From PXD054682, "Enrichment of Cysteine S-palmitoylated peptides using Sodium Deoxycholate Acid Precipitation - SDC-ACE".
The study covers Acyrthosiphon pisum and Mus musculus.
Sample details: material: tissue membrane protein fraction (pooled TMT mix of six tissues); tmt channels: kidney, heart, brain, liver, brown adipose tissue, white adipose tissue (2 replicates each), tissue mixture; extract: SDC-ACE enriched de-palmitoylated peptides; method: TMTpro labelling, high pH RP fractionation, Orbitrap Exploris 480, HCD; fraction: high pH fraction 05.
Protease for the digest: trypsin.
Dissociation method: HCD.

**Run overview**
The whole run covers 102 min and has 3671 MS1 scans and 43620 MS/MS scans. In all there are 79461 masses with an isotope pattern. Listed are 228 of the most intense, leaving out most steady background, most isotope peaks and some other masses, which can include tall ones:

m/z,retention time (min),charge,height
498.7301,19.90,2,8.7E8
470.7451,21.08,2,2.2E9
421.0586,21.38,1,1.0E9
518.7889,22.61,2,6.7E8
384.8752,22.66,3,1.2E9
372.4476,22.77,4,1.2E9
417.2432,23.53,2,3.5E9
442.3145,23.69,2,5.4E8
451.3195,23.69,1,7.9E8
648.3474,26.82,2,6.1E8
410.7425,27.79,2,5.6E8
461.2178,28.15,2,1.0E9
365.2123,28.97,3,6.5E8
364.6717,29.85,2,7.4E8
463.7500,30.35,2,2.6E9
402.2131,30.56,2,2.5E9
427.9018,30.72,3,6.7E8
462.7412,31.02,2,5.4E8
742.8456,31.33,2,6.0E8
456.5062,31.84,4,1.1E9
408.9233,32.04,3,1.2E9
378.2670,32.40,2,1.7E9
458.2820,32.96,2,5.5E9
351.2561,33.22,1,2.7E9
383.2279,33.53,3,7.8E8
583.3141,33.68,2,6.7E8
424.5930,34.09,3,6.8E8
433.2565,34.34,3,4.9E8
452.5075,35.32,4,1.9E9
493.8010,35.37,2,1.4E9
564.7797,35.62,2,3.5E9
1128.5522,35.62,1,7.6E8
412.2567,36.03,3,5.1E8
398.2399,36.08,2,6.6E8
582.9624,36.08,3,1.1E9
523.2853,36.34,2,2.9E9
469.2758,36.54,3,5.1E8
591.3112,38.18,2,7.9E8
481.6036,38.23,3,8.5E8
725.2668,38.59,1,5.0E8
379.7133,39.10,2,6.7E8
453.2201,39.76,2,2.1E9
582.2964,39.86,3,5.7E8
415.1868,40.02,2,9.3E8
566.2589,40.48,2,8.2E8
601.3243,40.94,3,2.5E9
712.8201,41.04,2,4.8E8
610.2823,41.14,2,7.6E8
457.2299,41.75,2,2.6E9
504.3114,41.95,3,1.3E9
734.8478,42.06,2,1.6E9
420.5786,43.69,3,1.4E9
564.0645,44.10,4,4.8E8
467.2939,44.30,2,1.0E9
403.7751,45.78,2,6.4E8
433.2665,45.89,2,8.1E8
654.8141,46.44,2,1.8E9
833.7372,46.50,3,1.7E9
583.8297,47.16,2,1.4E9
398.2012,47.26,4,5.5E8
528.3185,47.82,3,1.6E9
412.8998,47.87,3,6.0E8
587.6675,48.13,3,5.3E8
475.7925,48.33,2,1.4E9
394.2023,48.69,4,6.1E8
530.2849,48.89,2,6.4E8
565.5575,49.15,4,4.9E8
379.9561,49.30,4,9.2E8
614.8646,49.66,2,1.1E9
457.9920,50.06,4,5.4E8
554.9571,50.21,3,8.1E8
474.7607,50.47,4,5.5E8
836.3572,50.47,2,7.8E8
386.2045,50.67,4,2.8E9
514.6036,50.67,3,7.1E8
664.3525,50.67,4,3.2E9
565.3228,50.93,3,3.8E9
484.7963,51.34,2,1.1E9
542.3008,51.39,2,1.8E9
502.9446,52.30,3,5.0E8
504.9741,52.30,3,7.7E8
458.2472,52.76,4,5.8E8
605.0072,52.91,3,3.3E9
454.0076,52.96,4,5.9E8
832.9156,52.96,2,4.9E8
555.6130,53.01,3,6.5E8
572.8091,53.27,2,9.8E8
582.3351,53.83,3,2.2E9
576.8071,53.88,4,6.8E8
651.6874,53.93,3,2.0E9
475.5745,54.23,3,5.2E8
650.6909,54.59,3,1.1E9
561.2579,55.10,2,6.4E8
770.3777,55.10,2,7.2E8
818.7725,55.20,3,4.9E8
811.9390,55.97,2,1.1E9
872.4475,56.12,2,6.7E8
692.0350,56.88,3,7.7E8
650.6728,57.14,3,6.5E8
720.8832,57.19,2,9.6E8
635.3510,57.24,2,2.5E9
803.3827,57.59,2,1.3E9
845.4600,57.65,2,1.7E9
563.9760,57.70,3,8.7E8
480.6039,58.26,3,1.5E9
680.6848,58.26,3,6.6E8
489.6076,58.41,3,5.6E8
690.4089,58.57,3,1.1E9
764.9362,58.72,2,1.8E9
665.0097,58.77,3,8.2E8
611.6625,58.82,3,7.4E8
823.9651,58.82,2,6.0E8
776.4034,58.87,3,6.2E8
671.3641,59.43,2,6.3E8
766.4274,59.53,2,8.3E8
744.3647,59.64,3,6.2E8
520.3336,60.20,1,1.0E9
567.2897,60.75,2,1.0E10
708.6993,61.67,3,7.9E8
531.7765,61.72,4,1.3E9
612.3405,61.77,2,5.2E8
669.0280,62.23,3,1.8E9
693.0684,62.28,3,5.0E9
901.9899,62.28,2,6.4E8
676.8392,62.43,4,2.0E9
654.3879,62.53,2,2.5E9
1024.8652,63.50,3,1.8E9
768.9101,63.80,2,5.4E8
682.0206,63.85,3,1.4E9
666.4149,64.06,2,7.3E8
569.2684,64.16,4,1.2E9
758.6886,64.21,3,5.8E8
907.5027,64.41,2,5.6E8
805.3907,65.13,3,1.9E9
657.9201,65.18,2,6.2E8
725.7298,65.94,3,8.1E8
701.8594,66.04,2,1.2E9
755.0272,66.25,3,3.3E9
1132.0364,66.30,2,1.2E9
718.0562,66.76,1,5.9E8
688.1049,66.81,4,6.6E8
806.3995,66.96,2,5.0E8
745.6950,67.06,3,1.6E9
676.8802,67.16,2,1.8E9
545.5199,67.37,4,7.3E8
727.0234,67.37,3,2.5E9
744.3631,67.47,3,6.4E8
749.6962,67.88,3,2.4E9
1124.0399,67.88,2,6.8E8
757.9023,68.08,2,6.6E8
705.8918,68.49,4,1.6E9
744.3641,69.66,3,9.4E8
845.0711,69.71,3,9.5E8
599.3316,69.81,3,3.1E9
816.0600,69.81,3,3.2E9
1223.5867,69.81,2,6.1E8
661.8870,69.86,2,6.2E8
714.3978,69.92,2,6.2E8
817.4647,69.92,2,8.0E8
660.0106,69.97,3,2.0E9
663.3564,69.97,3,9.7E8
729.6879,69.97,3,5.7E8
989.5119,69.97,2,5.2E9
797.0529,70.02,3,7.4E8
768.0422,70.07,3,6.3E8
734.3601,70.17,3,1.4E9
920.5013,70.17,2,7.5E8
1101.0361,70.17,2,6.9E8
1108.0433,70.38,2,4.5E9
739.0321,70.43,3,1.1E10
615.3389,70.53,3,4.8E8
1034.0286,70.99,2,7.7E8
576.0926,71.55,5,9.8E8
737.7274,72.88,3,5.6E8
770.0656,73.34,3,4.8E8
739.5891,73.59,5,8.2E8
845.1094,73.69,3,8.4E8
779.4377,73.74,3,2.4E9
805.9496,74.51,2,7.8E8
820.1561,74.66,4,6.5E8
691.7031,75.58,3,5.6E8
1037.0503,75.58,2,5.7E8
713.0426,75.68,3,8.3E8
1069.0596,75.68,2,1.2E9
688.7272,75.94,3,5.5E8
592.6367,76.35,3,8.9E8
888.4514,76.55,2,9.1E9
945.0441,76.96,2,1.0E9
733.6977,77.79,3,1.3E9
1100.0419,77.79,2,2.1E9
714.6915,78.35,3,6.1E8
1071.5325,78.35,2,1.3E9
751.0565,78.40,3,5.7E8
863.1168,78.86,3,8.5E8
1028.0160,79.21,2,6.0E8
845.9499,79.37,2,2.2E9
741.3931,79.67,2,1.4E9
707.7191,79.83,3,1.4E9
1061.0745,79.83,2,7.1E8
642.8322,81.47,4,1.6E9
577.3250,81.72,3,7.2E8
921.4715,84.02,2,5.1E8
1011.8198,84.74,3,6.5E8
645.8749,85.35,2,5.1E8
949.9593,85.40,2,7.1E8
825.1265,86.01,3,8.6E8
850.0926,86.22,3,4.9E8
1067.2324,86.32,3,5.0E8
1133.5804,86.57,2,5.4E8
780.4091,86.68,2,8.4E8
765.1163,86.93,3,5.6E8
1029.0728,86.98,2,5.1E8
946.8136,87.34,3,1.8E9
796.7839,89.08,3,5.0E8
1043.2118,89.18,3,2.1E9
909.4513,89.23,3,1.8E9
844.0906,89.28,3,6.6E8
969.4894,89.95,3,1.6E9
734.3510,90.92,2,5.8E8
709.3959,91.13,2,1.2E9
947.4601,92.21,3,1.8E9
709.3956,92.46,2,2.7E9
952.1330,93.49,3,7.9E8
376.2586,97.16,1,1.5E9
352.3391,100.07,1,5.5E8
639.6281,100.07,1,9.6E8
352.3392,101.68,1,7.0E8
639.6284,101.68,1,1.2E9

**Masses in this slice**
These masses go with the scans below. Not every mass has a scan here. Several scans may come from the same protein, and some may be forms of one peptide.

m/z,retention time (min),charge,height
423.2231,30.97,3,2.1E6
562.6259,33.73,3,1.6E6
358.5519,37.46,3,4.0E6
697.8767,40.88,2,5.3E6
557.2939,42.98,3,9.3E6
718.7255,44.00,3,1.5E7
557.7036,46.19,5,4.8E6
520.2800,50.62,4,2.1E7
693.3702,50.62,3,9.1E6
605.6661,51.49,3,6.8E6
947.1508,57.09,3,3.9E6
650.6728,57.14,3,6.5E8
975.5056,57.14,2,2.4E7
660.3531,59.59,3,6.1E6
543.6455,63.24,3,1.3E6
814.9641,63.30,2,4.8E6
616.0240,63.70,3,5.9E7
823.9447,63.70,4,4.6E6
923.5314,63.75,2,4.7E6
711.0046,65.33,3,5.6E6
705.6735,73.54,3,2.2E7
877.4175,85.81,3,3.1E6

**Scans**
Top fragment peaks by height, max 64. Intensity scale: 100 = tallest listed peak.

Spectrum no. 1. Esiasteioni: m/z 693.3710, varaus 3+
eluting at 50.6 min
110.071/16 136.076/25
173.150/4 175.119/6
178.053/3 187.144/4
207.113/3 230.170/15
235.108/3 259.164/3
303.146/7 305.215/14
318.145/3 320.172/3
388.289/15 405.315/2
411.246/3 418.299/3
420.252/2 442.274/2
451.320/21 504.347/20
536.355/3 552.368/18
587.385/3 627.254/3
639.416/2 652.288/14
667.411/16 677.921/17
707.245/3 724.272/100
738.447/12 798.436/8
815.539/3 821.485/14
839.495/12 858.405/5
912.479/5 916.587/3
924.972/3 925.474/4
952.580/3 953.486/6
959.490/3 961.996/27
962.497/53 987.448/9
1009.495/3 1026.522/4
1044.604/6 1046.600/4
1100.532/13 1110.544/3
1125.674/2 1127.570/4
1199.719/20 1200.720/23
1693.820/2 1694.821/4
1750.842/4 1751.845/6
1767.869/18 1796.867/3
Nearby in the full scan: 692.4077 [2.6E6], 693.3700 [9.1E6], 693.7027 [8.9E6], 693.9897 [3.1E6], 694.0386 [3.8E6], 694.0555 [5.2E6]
Annotation: y1+ at 451.320, y4++ at 536.355, y6++ at 677.921, b2+ at 320.172, b5+ at 724.272, b2-NH3+ at 303.146, b5-NH3+ at 707.245, imm(Y) at 136.076, intact tag at 305.215
Plausible peptides:
  YREC(+57.02)DPWTSK(+304.21)K(+304.21) (65%)
  something unlisted (35%)

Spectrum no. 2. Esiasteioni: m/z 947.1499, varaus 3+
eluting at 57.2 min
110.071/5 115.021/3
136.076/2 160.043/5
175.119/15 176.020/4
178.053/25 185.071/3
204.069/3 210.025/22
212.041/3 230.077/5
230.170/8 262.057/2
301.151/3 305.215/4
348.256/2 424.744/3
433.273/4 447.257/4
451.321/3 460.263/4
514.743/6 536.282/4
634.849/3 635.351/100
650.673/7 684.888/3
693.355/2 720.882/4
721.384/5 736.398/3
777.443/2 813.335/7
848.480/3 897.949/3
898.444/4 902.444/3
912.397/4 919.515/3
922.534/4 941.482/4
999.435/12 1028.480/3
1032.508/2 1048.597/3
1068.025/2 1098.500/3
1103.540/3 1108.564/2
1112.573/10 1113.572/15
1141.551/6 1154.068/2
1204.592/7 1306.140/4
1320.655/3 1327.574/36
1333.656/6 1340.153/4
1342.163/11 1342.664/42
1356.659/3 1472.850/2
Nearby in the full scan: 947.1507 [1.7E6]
Annotation: y1+ at 175.119, y17++ at 693.355, b1+ at 433.273, b5+ at 777.443, b6+ at 848.480, b7+ at 919.515, y15-NH3+ at 1141.551, precursor-NH3+++ at 941.482, intact tag at 305.215
Plausible peptides:
  (+304.21)-QTTAAAAATFSEQVGGGSGGAGRGGAAAR (60%)
  something unlisted (40%)

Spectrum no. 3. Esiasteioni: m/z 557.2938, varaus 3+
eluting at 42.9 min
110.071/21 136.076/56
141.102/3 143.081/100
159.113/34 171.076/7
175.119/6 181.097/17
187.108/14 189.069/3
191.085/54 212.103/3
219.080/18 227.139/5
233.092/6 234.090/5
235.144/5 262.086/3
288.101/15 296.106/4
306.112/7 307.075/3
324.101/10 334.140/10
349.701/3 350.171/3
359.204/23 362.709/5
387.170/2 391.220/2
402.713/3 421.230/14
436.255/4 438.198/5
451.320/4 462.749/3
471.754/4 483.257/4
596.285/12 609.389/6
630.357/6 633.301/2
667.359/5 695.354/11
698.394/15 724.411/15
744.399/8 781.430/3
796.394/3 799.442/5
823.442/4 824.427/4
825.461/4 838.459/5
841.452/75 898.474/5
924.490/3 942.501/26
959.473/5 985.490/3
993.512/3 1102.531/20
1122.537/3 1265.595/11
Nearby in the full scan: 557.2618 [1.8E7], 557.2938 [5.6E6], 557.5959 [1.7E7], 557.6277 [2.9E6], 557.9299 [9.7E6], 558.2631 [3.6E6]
Annotation: y1+ at 451.320, y3+ at 609.389, y4+ at 724.411, y4++ at 362.709, y5+ at 838.459, b1+ at 436.255, b2+ at 596.285, b3+ at 695.354, a3+ at 667.359, imm(H) at 110.071
Plausible peptides:
  (+304.21)-MC(+57.02)VHNDGTK(+304.21) (90%)

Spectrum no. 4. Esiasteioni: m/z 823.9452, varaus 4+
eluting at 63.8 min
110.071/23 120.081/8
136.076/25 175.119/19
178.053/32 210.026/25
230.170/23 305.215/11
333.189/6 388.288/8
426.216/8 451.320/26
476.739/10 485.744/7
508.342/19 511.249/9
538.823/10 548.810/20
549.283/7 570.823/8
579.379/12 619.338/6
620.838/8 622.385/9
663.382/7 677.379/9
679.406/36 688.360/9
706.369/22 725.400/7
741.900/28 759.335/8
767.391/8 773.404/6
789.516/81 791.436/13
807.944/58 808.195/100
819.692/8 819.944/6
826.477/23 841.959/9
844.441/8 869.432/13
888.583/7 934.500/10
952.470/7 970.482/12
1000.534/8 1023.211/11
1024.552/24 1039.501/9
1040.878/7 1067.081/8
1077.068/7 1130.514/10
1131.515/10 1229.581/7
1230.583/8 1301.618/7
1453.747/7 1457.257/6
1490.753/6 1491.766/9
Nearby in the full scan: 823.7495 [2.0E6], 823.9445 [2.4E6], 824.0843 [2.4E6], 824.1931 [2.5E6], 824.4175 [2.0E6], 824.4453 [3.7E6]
Annotation: y1+ at 175.119, y3+ at 333.189, y7++ at 570.823, b2+ at 549.283, b4++ at 548.810, b6++ at 620.838, b7++ at 677.379, b8++ at 741.900, b9++ at 791.436, b10++ at 841.959, b12++ at 934.500, b15++ at 1077.068, y6-NH3+ at 1024.552, y7-CH4SO++ at 538.823, precursor-CH4SO++++ at 807.944, precursor-NH3++++ at 819.692, intact tag at 305.215, precursor-CH4SO++++ isotope at 808.195, precursor-NH3++++ isotope at 819.944
Plausible peptides:
  (+304.21)-EDK(+304.21)DGSLEVTGQLGDVM(+15.99)K(+304.21)ESAR (99%)

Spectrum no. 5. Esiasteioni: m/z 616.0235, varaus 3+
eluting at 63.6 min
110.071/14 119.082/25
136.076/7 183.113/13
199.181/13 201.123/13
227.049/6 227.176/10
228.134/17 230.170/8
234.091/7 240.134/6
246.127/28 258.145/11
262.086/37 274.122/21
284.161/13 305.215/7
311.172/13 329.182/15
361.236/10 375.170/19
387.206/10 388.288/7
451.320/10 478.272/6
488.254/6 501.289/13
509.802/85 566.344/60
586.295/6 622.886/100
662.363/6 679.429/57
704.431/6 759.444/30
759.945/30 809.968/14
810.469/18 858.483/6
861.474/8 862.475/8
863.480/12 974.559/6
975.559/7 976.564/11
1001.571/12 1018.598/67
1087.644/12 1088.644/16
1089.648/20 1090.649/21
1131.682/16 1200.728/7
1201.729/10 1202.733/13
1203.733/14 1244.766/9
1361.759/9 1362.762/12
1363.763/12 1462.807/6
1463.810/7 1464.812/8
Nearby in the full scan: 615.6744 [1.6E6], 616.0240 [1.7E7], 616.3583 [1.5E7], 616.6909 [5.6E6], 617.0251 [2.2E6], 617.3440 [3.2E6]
Annotation: y1+ at 451.320, y3++ at 361.236, y6+ at 1018.598, y6++ at 509.802, y7+ at 1131.682, y7++ at 566.344, y8+ at 1244.766, y8++ at 622.886, y9++ at 679.429, y10++ at 759.444, y11++ at 809.968, b3+ at 228.134, b4+ at 329.182, y3-NH3+ at 704.431, y6-NH3+ at 1001.571, y6-NH3++ at 501.289, b4-H2O+ at 311.172, VT-H2O internal at 183.113, II-CO internal at 199.181, VT internal at 201.123, II internal at 227.176, TC(+57.02)-CO internal at 234.091, GVT-H2O internal at 240.134, C(+57.02)I-CO internal at 246.127, GVT internal at 258.145, TC(+57.02) internal at 262.086, C(+57.02)I internal at 274.122, TC(+57.02)I internal at 375.170, C(+57.02)II internal at 387.206, TC(+57.02)II internal at 488.254, intact tag at 305.215, y10++ isotope at 759.945, y11++ isotope at 810.469
Plausible peptides:
  AGVTC(+57.02)IILPAENRK(+304.21) (99%)

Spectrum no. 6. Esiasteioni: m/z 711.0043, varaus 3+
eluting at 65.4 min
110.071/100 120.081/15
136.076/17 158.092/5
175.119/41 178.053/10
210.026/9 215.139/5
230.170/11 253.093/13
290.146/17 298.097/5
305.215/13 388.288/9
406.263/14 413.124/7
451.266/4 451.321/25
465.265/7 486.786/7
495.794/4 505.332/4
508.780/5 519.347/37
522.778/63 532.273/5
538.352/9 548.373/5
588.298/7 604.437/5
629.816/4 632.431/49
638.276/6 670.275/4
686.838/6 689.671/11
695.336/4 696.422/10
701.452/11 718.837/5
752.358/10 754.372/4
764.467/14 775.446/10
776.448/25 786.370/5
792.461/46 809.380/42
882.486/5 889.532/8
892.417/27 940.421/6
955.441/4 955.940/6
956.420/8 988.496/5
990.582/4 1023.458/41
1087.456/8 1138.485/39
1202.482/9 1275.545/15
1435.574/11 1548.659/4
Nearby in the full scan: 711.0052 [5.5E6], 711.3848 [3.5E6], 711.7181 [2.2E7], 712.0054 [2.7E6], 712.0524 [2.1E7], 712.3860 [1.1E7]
Annotation: y1+ at 175.119, y2+ at 290.146, y4+ at 532.273, y5+ at 695.336, y6+ at 752.358, y7+ at 809.380, y8+ at 956.420, y9+ at 1087.456, y10+ at 1202.482, y11++ at 670.275, b1+ at 406.263, b2+ at 519.347, b3+ at 632.431, b4+ at 792.461, b5++ at 465.265, b6++ at 522.778, b7++ at 588.298, b10++ at 718.837, y1-NH3+ at 158.092, y8-CH4SO+ at 892.417, y9-CH4SO+ at 1023.458, y10-CH4SO+ at 1138.485, y11-CH4SO+ at 1275.545, y11-CH4SO++ at 638.276, y12-CH4SO+ at 1435.574, y13-CH4SO+ at 1548.659, a3+ at 604.437, a4+ at 764.467, precursor-CH4SO+++ at 689.671, HD internal at 253.093, C(+57.02)H internal at 298.097, C(+57.02)HD internal at 413.124, imm(H) at 110.071, imm(Y) at 136.076, intact tag at 305.215
Plausible peptides:
  (+304.21)-TLLC(+57.02)HDMM(+15.99)GGYLEDR (80%)
  (+304.21)-TLLC(+57.02)HDM(+15.99)MGGYLEDR (20%)
Likely co-fragmented peptide: (+304.21)-VTVGDITC(+57.02)TGEGTSK(+304.21) [z=3] - y1+ at 451.321, b2+ at 505.332, y2+ at 538.352, y4+ at 696.422, b5+ at 776.448, y6+ at 882.486, b6+ at 889.532, b7+ at 990.582

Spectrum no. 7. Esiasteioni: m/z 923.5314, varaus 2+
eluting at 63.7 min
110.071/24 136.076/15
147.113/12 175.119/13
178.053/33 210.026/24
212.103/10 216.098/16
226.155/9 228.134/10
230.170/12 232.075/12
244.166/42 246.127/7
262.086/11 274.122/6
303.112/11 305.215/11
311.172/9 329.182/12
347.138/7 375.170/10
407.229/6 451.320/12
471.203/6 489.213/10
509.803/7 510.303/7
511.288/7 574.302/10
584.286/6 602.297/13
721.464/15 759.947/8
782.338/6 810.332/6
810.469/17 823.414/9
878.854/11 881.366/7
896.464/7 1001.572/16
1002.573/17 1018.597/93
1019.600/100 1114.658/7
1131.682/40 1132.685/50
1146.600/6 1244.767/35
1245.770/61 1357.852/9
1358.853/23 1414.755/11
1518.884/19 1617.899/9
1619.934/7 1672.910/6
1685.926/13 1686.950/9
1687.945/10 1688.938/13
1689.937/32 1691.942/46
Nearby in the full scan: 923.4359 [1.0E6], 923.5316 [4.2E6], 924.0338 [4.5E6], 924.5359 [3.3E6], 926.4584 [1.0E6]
The same neutral mass as scan 5, in a different charge state and at about the same time. Shared peaks include that scan's b3+, b4+, y1+, y6+, y7+ and y8+.
Annotation: y1+ at 451.320, y3+ at 721.464, y6+ at 1018.597, y7+ at 1131.682, y8+ at 1244.767, y9+ at 1357.852, b3+ at 228.134, b4+ at 329.182, b5+ at 489.213, b6+ at 602.297, y6-NH3+ at 1001.572, y7-NH3+ at 1114.658, b4-H2O+ at 311.172, b5-H2O+ at 471.203, b6-H2O+ at 584.286, a6+ at 574.302, TC(+57.02)I internal at 375.170, intact tag at 305.215, y6-NH3+ isotope at 1002.573, y6+ isotope at 1019.600, y7+ isotope at 1132.685
Plausible peptides:
  AGVTC(+57.02)IILPAENRK(+304.21) (99%)

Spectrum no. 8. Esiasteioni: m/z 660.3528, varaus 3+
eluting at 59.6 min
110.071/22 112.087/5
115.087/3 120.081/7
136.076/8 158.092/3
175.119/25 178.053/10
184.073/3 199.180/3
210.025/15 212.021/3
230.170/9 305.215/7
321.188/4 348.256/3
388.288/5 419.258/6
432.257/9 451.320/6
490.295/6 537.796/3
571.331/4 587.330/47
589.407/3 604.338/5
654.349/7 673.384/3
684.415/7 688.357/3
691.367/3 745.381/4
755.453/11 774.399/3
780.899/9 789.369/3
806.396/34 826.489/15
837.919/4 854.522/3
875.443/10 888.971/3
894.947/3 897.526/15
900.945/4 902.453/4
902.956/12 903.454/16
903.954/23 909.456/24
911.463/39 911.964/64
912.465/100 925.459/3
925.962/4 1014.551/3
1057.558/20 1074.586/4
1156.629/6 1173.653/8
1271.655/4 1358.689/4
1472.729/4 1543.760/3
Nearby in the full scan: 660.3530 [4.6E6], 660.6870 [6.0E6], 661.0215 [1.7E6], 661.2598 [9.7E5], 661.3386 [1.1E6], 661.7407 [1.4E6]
Annotation: y1+ at 175.119, y4+ at 432.257, y10+ at 1074.586, y10++ at 537.796, y11+ at 1173.653, y11++ at 587.330, y13++ at 688.357, y14++ at 745.381, y15++ at 780.899, b1+ at 419.258, b2+ at 490.295, b3+ at 604.338, b4+ at 691.367, b5+ at 806.396, b12++ at 774.399, y1-NH3+ at 158.092, y5-NH3+ at 571.331, y6-NH3+ at 684.415, y7-NH3+ at 755.453, y8-NH3+ at 826.489, y9-NH3+ at 897.526, y10-NH3+ at 1057.558, y11-NH3+ at 1156.629, y12-NH3+ at 1271.655, y13-NH3+ at 1358.689, y14-NH3+ at 1472.729, y15-NH3+ at 1543.760, b5-NH3+ at 789.369, precursor-H2O+++ at 654.349, imm(R-NH3) at 112.087, intact tag at 305.215
Plausible peptides:
  (+304.21)-NANSDVC(+57.02)AAALRGLSR (99%)

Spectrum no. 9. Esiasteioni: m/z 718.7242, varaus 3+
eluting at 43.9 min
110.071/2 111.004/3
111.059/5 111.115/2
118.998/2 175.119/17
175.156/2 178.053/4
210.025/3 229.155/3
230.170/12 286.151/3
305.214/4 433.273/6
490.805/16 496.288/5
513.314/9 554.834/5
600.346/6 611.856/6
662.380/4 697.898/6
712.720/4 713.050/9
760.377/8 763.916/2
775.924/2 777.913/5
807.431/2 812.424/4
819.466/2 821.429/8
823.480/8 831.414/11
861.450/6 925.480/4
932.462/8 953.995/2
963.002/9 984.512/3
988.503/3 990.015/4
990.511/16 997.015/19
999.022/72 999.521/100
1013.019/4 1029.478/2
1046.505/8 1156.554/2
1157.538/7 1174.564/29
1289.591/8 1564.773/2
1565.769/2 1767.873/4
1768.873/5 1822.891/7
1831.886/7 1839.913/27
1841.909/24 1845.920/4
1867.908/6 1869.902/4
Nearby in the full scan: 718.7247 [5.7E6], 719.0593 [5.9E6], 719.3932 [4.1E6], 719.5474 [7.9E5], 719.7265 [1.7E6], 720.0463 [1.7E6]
Annotation: y1+ at 175.119, y4+ at 513.314, y5+ at 600.346, y6+ at 760.377, y7+ at 831.414, y8+ at 932.462, y9+ at 1046.505, y10+ at 1174.564, y11+ at 1289.591, y12++ at 861.450, b1+ at 433.273, b3++ at 490.805, b4++ at 554.834, b5++ at 611.856, b6++ at 662.380, b7++ at 697.898, b8++ at 777.913, b9++ at 821.429, y2-NH3+ at 286.151, y4-NH3+ at 496.288, y9-NH3+ at 1029.478, y10-H2O+ at 1156.554, y10-NH3+ at 1157.538, b9-H2O++ at 812.424, precursor-H2O+++ at 712.720, precursor-NH3+++ at 713.050, intact tag at 305.214
Plausible peptides:
  (+304.21)-QK(+304.21)DQNTAC(+57.02)SPLQR (99%)

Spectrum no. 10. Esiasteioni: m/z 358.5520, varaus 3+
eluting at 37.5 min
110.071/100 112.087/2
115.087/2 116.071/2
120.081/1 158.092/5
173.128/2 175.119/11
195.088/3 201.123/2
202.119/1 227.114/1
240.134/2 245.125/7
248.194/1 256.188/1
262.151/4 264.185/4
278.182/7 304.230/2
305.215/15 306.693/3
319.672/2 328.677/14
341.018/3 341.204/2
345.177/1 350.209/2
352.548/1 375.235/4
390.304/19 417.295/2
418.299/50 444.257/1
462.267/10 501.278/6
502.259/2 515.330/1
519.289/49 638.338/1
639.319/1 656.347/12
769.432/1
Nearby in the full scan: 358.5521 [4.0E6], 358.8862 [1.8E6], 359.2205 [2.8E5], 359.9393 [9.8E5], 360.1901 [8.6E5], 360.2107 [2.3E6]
Annotation: y1+ at 175.119, y2+ at 262.151, y3+ at 375.235, y4+ at 462.267, y5+ at 519.289, y6+ at 656.347, y6++ at 328.677, b1+ at 418.299, b2++ at 278.182, b3++ at 306.693, b4++ at 350.209, y1-NH3+ at 158.092, y2-NH3+ at 245.125, y4-H2O+ at 444.257, y5-H2O+ at 501.278, y5-NH3+ at 502.259, y6-H2O+ at 638.338, y6-NH3+ at 639.319, y6-H2O++ at 319.672, b4-H2O++ at 341.204, a1+ at 390.304, precursor-H2O+++ at 352.548, SL-CO internal at 173.128, HG internal at 195.088, SL internal at 201.123, GSLS internal at 345.177, imm(H) at 110.071, imm(R-NH3) at 112.087, intact tag at 305.215
Plausible peptides:
  (+304.21)-LHGSLSR (99%)

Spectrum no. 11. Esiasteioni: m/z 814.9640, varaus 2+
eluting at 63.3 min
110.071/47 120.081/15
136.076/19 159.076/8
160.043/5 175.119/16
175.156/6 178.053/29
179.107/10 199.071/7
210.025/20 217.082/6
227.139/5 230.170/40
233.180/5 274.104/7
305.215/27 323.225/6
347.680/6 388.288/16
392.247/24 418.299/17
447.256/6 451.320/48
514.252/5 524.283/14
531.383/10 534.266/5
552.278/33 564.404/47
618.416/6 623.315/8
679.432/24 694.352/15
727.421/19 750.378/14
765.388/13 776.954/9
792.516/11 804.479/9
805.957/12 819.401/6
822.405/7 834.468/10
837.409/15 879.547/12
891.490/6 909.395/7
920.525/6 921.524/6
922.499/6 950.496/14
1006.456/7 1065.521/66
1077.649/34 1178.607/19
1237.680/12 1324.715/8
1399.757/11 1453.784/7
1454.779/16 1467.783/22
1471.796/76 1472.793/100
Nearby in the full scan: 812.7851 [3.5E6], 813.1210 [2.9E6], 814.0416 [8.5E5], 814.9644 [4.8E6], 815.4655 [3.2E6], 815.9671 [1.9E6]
Annotation: y1+ at 451.320, y2+ at 564.404, y3+ at 679.432, y4+ at 792.516, y5+ at 879.547, y7+ at 1077.649, y8+ at 1237.680, b1+ at 392.247, b2+ at 552.278, b4+ at 750.378, b5+ at 837.409, b6+ at 950.496, b7+ at 1065.521, b8+ at 1178.607, b2-H2O+ at 534.266, b5-H2O+ at 819.401, a2+ at 524.283, a6+ at 922.499, precursor-H2O++ at 805.957, PTSLD internal at 514.252, intact tag at 305.215
Plausible peptides:
  (+304.21)-SC(+57.02)PTSLDIK(+304.21) (99%)

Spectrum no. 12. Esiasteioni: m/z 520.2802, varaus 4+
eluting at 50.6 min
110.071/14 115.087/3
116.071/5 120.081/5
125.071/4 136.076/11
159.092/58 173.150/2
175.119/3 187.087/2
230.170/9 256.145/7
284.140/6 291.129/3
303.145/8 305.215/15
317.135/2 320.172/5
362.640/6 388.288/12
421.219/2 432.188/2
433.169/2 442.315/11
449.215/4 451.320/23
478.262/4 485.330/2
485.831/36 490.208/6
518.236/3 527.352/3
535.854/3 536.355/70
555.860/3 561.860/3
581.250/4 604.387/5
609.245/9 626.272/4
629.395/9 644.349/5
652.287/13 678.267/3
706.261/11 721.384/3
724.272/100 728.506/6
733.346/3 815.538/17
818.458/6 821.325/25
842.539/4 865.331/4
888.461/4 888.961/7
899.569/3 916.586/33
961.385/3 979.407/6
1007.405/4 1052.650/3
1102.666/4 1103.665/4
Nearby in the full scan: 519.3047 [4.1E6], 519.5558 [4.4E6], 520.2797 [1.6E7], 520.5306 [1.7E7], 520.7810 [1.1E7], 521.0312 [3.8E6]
Annotation: y1+ at 451.320, y2++ at 442.315, y3++ at 485.831, y4++ at 536.355, y5++ at 629.395, b2+ at 320.172, b3+ at 449.215, b4+ at 609.245, b5+ at 724.272, b5++ at 362.640, b6+ at 821.325, b7+ at 1007.405, y4-H2O++ at 527.352, b2-NH3+ at 303.145, b3-NH3+ at 432.188, b5-H2O+ at 706.261, a3+ at 421.219, a4+ at 581.250, a7+ at 979.407, PW-CO internal at 256.145, PW internal at 284.140, imm(Y) at 136.076, imm(W) at 159.092, intact tag at 305.215
Plausible peptides:
  YREC(+57.02)DPWTSK(+304.21)K(+304.21) (99%)

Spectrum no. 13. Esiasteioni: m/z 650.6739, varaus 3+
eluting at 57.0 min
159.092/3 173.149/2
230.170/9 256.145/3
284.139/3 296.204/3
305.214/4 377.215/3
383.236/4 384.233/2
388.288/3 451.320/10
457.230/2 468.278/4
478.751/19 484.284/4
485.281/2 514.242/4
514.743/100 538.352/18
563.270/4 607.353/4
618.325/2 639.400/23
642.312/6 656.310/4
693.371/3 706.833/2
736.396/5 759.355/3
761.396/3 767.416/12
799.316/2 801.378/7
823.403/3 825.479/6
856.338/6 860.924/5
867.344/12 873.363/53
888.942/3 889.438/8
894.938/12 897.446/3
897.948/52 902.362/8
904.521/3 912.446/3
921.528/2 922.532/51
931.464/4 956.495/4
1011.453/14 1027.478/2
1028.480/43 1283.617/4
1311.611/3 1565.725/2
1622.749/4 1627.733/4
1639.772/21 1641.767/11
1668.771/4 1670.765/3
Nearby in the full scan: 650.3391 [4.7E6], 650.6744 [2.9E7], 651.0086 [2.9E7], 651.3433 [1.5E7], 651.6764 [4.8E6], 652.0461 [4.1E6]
Annotation: y1+ at 451.320, y2+ at 538.352, y3+ at 639.400, y4+ at 825.479, y5+ at 922.532, b1+ at 468.278, b3++ at 377.215, b4++ at 457.230, b5+ at 1028.480, b5++ at 514.743, b6++ at 563.270, b7+ at 1311.611, b7++ at 656.310, b8++ at 706.833, y5-H2O+ at 904.521, b2-NH3+ at 607.353, b3-NH3+ at 736.396, b5-NH3+ at 1011.453, a7+ at 1283.617, PW-CO internal at 256.145, PW internal at 284.139, imm(W) at 159.092, intact tag at 305.214
Plausible peptides:
  (+304.21)-YREC(+57.02)DPWTSK(+304.21) (99%)

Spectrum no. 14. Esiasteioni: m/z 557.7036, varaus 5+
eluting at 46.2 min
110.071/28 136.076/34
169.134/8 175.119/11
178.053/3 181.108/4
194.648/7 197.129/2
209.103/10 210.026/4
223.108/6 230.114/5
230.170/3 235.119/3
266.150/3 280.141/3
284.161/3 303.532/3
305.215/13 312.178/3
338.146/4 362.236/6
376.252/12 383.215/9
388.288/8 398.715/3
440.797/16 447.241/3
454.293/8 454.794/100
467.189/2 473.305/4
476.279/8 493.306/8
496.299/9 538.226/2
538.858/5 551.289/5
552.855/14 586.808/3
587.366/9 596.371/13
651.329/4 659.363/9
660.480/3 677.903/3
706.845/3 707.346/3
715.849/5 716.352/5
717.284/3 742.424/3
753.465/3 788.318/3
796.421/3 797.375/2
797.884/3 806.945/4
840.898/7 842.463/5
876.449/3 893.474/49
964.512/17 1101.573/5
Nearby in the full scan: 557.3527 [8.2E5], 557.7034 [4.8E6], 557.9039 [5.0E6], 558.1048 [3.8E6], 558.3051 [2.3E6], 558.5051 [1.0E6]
Annotation: y1+ at 175.119, y2+ at 312.178, y3+ at 383.215, y4+ at 496.299, y5+ at 659.363, y6+ at 796.421, y6++ at 398.715, y7+ at 893.474, y7++ at 447.241, y8+ at 964.512, y9+ at 1101.573, y9++ at 551.289, y10++ at 586.808, y11++ at 651.329, y12++ at 715.849, y13++ at 797.375, y14++ at 840.898, b1+ at 362.236, b2+ at 476.279, b3++ at 454.794, b5++ at 552.855, b6++ at 596.371, b7++ at 677.903, b8++ at 742.424, b9++ at 806.945, b10++ at 842.463, y7-NH3+ at 876.449, y12-H2O++ at 706.845, b6-H2O++ at 587.366, PV-CO internal at 169.134, AH-CO internal at 181.108, PV internal at 197.129, AH internal at 209.103, PH internal at 235.119, PVS-H2O internal at 266.150, AHA internal at 280.141, PVS internal at 284.161, EAH internal at 338.146, EEAH internal at 467.189, imm(H) at 110.071, imm(Y) at 136.076, intact tag at 305.215, y12-H2O++ isotope at 707.346, y12++ isotope at 716.352
Plausible peptides:
  (+304.21)-GNK(+304.21)PVSYEEAHAPHYIAHR (99%)

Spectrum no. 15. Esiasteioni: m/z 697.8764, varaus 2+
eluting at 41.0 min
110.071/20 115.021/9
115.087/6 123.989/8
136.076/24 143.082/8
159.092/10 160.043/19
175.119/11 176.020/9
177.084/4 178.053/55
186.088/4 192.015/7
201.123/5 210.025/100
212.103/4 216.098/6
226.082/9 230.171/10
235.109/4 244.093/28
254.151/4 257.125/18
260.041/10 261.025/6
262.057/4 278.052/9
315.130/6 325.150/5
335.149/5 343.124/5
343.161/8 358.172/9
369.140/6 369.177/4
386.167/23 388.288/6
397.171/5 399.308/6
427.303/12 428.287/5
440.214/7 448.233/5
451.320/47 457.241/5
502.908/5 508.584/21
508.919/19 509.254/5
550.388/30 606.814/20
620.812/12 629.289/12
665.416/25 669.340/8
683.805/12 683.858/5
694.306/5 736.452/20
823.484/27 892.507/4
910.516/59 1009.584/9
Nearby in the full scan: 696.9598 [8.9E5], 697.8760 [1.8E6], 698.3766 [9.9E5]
Annotation: y1+ at 451.320, y2+ at 550.388, y3+ at 665.416, y4+ at 736.452, y5+ at 823.484, y6+ at 910.516, y7+ at 1009.584, b2+ at 143.082, b3+ at 257.125, b4+ at 386.167, y6-H2O+ at 892.507, b4-NH3+ at 369.140, a2+ at 115.087, a4+ at 358.172, ANE internal at 315.130, NEV-H2O internal at 325.150, NEV internal at 343.161
Plausible peptides:
  AANEVSSADVK(+304.21) (99%)

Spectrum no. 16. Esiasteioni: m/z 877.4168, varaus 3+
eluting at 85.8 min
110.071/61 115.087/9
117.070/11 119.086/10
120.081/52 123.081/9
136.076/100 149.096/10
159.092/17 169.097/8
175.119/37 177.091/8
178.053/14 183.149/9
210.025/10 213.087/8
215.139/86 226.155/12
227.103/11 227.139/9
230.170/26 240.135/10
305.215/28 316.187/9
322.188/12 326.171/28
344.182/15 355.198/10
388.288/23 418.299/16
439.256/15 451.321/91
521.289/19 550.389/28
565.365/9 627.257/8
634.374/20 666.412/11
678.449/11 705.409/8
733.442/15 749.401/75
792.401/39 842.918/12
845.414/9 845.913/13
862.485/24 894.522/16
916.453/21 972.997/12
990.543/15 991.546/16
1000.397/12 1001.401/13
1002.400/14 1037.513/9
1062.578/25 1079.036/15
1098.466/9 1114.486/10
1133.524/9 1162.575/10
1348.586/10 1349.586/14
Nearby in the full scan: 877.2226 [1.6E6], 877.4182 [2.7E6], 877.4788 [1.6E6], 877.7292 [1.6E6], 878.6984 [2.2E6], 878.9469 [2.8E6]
Annotation: y1+ at 175.119, y4+ at 627.257, y7+ at 1000.397, b2+ at 521.289, b3+ at 634.374, b4+ at 749.401, b5+ at 862.485, b6+ at 990.543, imm(F) at 120.081, imm(Y) at 136.076, intact tag at 305.215, b6+ isotope at 991.546, y7+ isotope at 1001.401, y7+ 2nd isotope at 1002.400
Plausible peptides:
  (+304.21)-TDLDLQQ(+0.98)YSFINQMC(+57.02)YER selected as M+1 (35%)
  (+304.21)-TDLDLQQYSFINQMC(+57.02)YER selected as M+2 (30%)
  (+304.21)-TDLDLQQYSFIN(+0.98)QMC(+57.02)YER selected as M+1 (5%)
  something unlisted (30%)

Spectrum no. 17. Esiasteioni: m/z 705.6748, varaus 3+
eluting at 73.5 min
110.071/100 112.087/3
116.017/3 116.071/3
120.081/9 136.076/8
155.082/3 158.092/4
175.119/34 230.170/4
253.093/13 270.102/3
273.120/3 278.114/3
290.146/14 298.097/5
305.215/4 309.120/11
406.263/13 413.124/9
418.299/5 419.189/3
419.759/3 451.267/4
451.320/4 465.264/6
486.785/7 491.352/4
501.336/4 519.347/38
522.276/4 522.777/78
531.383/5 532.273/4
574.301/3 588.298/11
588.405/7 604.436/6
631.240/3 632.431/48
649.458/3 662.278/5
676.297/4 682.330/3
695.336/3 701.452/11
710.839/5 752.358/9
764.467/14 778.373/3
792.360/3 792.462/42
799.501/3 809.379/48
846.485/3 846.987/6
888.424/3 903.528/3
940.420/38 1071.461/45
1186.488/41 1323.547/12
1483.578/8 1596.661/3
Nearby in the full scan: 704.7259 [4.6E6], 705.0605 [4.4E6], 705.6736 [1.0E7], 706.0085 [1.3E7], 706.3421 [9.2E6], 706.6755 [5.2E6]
Annotation: y1+ at 175.119, y2+ at 290.146, y3+ at 419.189, y4+ at 532.273, y5+ at 695.336, y6+ at 752.358, y7+ at 809.379, y8+ at 940.420, y9+ at 1071.461, y10+ at 1186.488, y11+ at 1323.547, y11++ at 662.278, y12+ at 1483.578, y13+ at 1596.661, b1+ at 406.263, b2+ at 519.347, b3+ at 632.431, b4+ at 792.462, b5++ at 465.264, b6++ at 522.777, b7++ at 588.298, b9++ at 682.330, b10++ at 710.839, y1-NH3+ at 158.092, y2-NH3+ at 273.120, b2-H2O+ at 501.336, a2+ at 491.352, a3+ at 604.436, a4+ at 764.467, HD internal at 253.093, C(+57.02)H-CO internal at 270.102, GGY internal at 278.114, C(+57.02)H internal at 298.097, C(+57.02)HD internal at 413.124, imm(H) at 110.071, imm(R-NH3) at 112.087, imm(Y) at 136.076, intact tag at 305.215
Plausible peptides:
  (+304.21)-TLLC(+57.02)HDMMGGYLEDR (99%)

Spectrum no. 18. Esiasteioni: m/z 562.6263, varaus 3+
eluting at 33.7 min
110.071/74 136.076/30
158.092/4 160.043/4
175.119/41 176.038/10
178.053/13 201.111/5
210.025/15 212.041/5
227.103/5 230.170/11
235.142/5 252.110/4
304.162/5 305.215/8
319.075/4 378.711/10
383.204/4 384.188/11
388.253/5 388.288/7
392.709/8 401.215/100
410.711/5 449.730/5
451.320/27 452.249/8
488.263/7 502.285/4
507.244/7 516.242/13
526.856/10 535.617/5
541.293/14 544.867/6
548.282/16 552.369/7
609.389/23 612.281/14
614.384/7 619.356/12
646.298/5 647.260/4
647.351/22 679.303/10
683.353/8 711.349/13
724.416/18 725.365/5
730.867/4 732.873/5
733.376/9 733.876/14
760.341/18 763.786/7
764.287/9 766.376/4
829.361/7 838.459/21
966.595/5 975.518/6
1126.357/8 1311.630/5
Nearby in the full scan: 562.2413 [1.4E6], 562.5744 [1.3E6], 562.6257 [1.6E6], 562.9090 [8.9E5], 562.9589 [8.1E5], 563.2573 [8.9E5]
Compared with scan 3, this peptide measures about 16.00 Da heavier. The peaks in common include scan 3's y1+, y3+, y4+ and y5+. Moved by the same mass: scan 3's b1+ to 452.249, b2+ to 612.281, b3+ to 711.349.
Annotation: y1+ at 451.320, y2+ at 552.369, y3+ at 609.389, y4+ at 724.416, y5+ at 838.459, y6+ at 975.518, y6++ at 488.263, b1+ at 452.249, b2+ at 612.281, b3+ at 711.349, b2-CH4SO+ at 548.282, b3-CH4SO+ at 647.351, a3+ at 683.353, precursor-CH4SO+++ at 541.293, imm(H) at 110.071, intact tag at 305.215
Plausible peptides:
  (+304.21)-M(+15.99)C(+57.02)VHNDGTK(+304.21) (99%)

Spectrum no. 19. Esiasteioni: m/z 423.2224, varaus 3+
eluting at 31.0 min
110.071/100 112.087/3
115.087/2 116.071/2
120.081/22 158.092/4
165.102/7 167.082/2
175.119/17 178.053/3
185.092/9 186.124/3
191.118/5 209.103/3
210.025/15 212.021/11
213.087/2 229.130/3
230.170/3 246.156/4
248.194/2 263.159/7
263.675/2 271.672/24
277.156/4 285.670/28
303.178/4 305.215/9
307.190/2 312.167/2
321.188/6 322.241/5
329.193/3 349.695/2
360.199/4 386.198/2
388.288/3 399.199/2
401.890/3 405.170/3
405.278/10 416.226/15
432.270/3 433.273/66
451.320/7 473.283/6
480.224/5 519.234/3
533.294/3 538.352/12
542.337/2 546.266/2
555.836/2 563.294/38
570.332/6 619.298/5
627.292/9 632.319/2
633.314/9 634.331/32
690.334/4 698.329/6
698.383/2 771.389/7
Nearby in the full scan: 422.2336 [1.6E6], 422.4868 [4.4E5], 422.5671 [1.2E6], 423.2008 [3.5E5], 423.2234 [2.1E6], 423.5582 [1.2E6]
Annotation: y1+ at 175.119, y2+ at 246.156, y4+ at 480.224, y5+ at 627.292, y6+ at 698.329, b1+ at 433.273, b2+ at 570.332, b2++ at 285.670, b3++ at 321.188, y1-NH3+ at 158.092, y2-NH3+ at 229.130, y3-CH4SO+ at 329.193, y4-CH4SO+ at 416.226, y5-CH4SO+ at 563.294, y7-CH4SO+ at 771.389, b2-NH3++ at 277.156, a1+ at 405.278, a2+ at 542.337, precursor-CH4SO+++ at 401.890, precursor++ at 634.331, HA internal at 209.103, imm(H) at 110.071, imm(R-NH3) at 112.087, imm(F) at 120.081, intact tag at 305.215
Plausible peptides:
  (+304.21)-QHAFSM(+15.99)AR (99%)

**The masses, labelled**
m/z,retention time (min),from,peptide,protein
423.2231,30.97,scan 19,(+304.21)-QHAFSM(+15.99)AR,Syn1
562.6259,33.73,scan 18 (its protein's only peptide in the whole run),(+304.21)-M(+15.99)C(+57.02)VHNDGTK(+304.21),Lrrc8c (rests on one peptide)
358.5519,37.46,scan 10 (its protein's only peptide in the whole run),(+304.21)-LHGSLSR,Fcsk (rests on one peptide)
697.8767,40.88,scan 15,AANEVSSADVK(+304.21),Lsamp
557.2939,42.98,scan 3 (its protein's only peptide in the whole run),(+304.21)-MC(+57.02)VHNDGTK(+304.21),Lrrc8c (rests on one peptide)
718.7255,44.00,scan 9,(+304.21)-QK(+304.21)DQNTAC(+57.02)SPLQR,Dpyd
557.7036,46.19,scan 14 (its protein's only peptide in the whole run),(+304.21)-GNK(+304.21)PVSYEEAHAPHYIAHR,Mrps24 (rests on one peptide)
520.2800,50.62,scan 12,YREC(+57.02)DPWTSK(+304.21)K(+304.21),Slc5a8
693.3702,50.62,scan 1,YREC(+57.02)DPWTSK(+304.21)K(+304.21) (uncertain),"Slc5a8, if the peptide is right"
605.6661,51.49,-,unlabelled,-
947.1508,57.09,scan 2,(+304.21)-QTTAAAAATFSEQVGGGSGGAGRGGAAAR (uncertain),"Syn1, if the peptide is right"
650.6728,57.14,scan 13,(+304.21)-YREC(+57.02)DPWTSK(+304.21),Slc5a8
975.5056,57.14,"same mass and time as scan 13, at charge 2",(+304.21)-YREC(+57.02)DPWTSK(+304.21),Slc5a8
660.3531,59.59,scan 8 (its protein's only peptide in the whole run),(+304.21)-NANSDVC(+57.02)AAALRGLSR,Pelp1 (rests on one peptide)
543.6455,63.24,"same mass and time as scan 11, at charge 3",(+304.21)-SC(+57.02)PTSLDIK(+304.21),Dpyd
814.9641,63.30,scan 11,(+304.21)-SC(+57.02)PTSLDIK(+304.21),Dpyd
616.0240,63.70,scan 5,AGVTC(+57.02)IILPAENRK(+304.21),Lonp1
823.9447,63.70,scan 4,(+304.21)-EDK(+304.21)DGSLEVTGQLGDVM(+15.99)K(+304.21)ESAR,Lonp1
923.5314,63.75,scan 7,AGVTC(+57.02)IILPAENRK(+304.21),Lonp1
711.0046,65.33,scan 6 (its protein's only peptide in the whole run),(+304.21)-TLLC(+57.02)HDMM(+15.99)GGYLEDR (site uncertain),Engase (rests on one peptide)
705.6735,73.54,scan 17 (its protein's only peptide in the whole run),(+304.21)-TLLC(+57.02)HDMMGGYLEDR,Engase (rests on one peptide)
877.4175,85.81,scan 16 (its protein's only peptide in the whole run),(+304.21)-TDLDLQQ(+0.98)YSFINQMC(+57.02)YER selected as M+1 (only a guess),"Lrrc8c, if the peptide is right (rests on one peptide)"

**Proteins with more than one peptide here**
- Scans 4, 5 and 7: 2 peptides of Lon protease homolog, mitochondrial (Lonp1, Q8CGK3). These scans cover residues 783-804 and 894-907 of its 949 residues.
- Scans 9 and 11: 2 peptides of Dihydropyrimidine dehydrogenase [NADP(+)] (Dpyd, Q8CHR6). These scans cover residues 90-98 and 897-909 of its 1025 residues.
- Scans 12 and 13: 2 peptides of Sodium-coupled monocarboxylate transporter 1 (Slc5a8, Q8BYF6). These scans cover residues 305-315 of its 611 residues. Scan 1 may belong here too.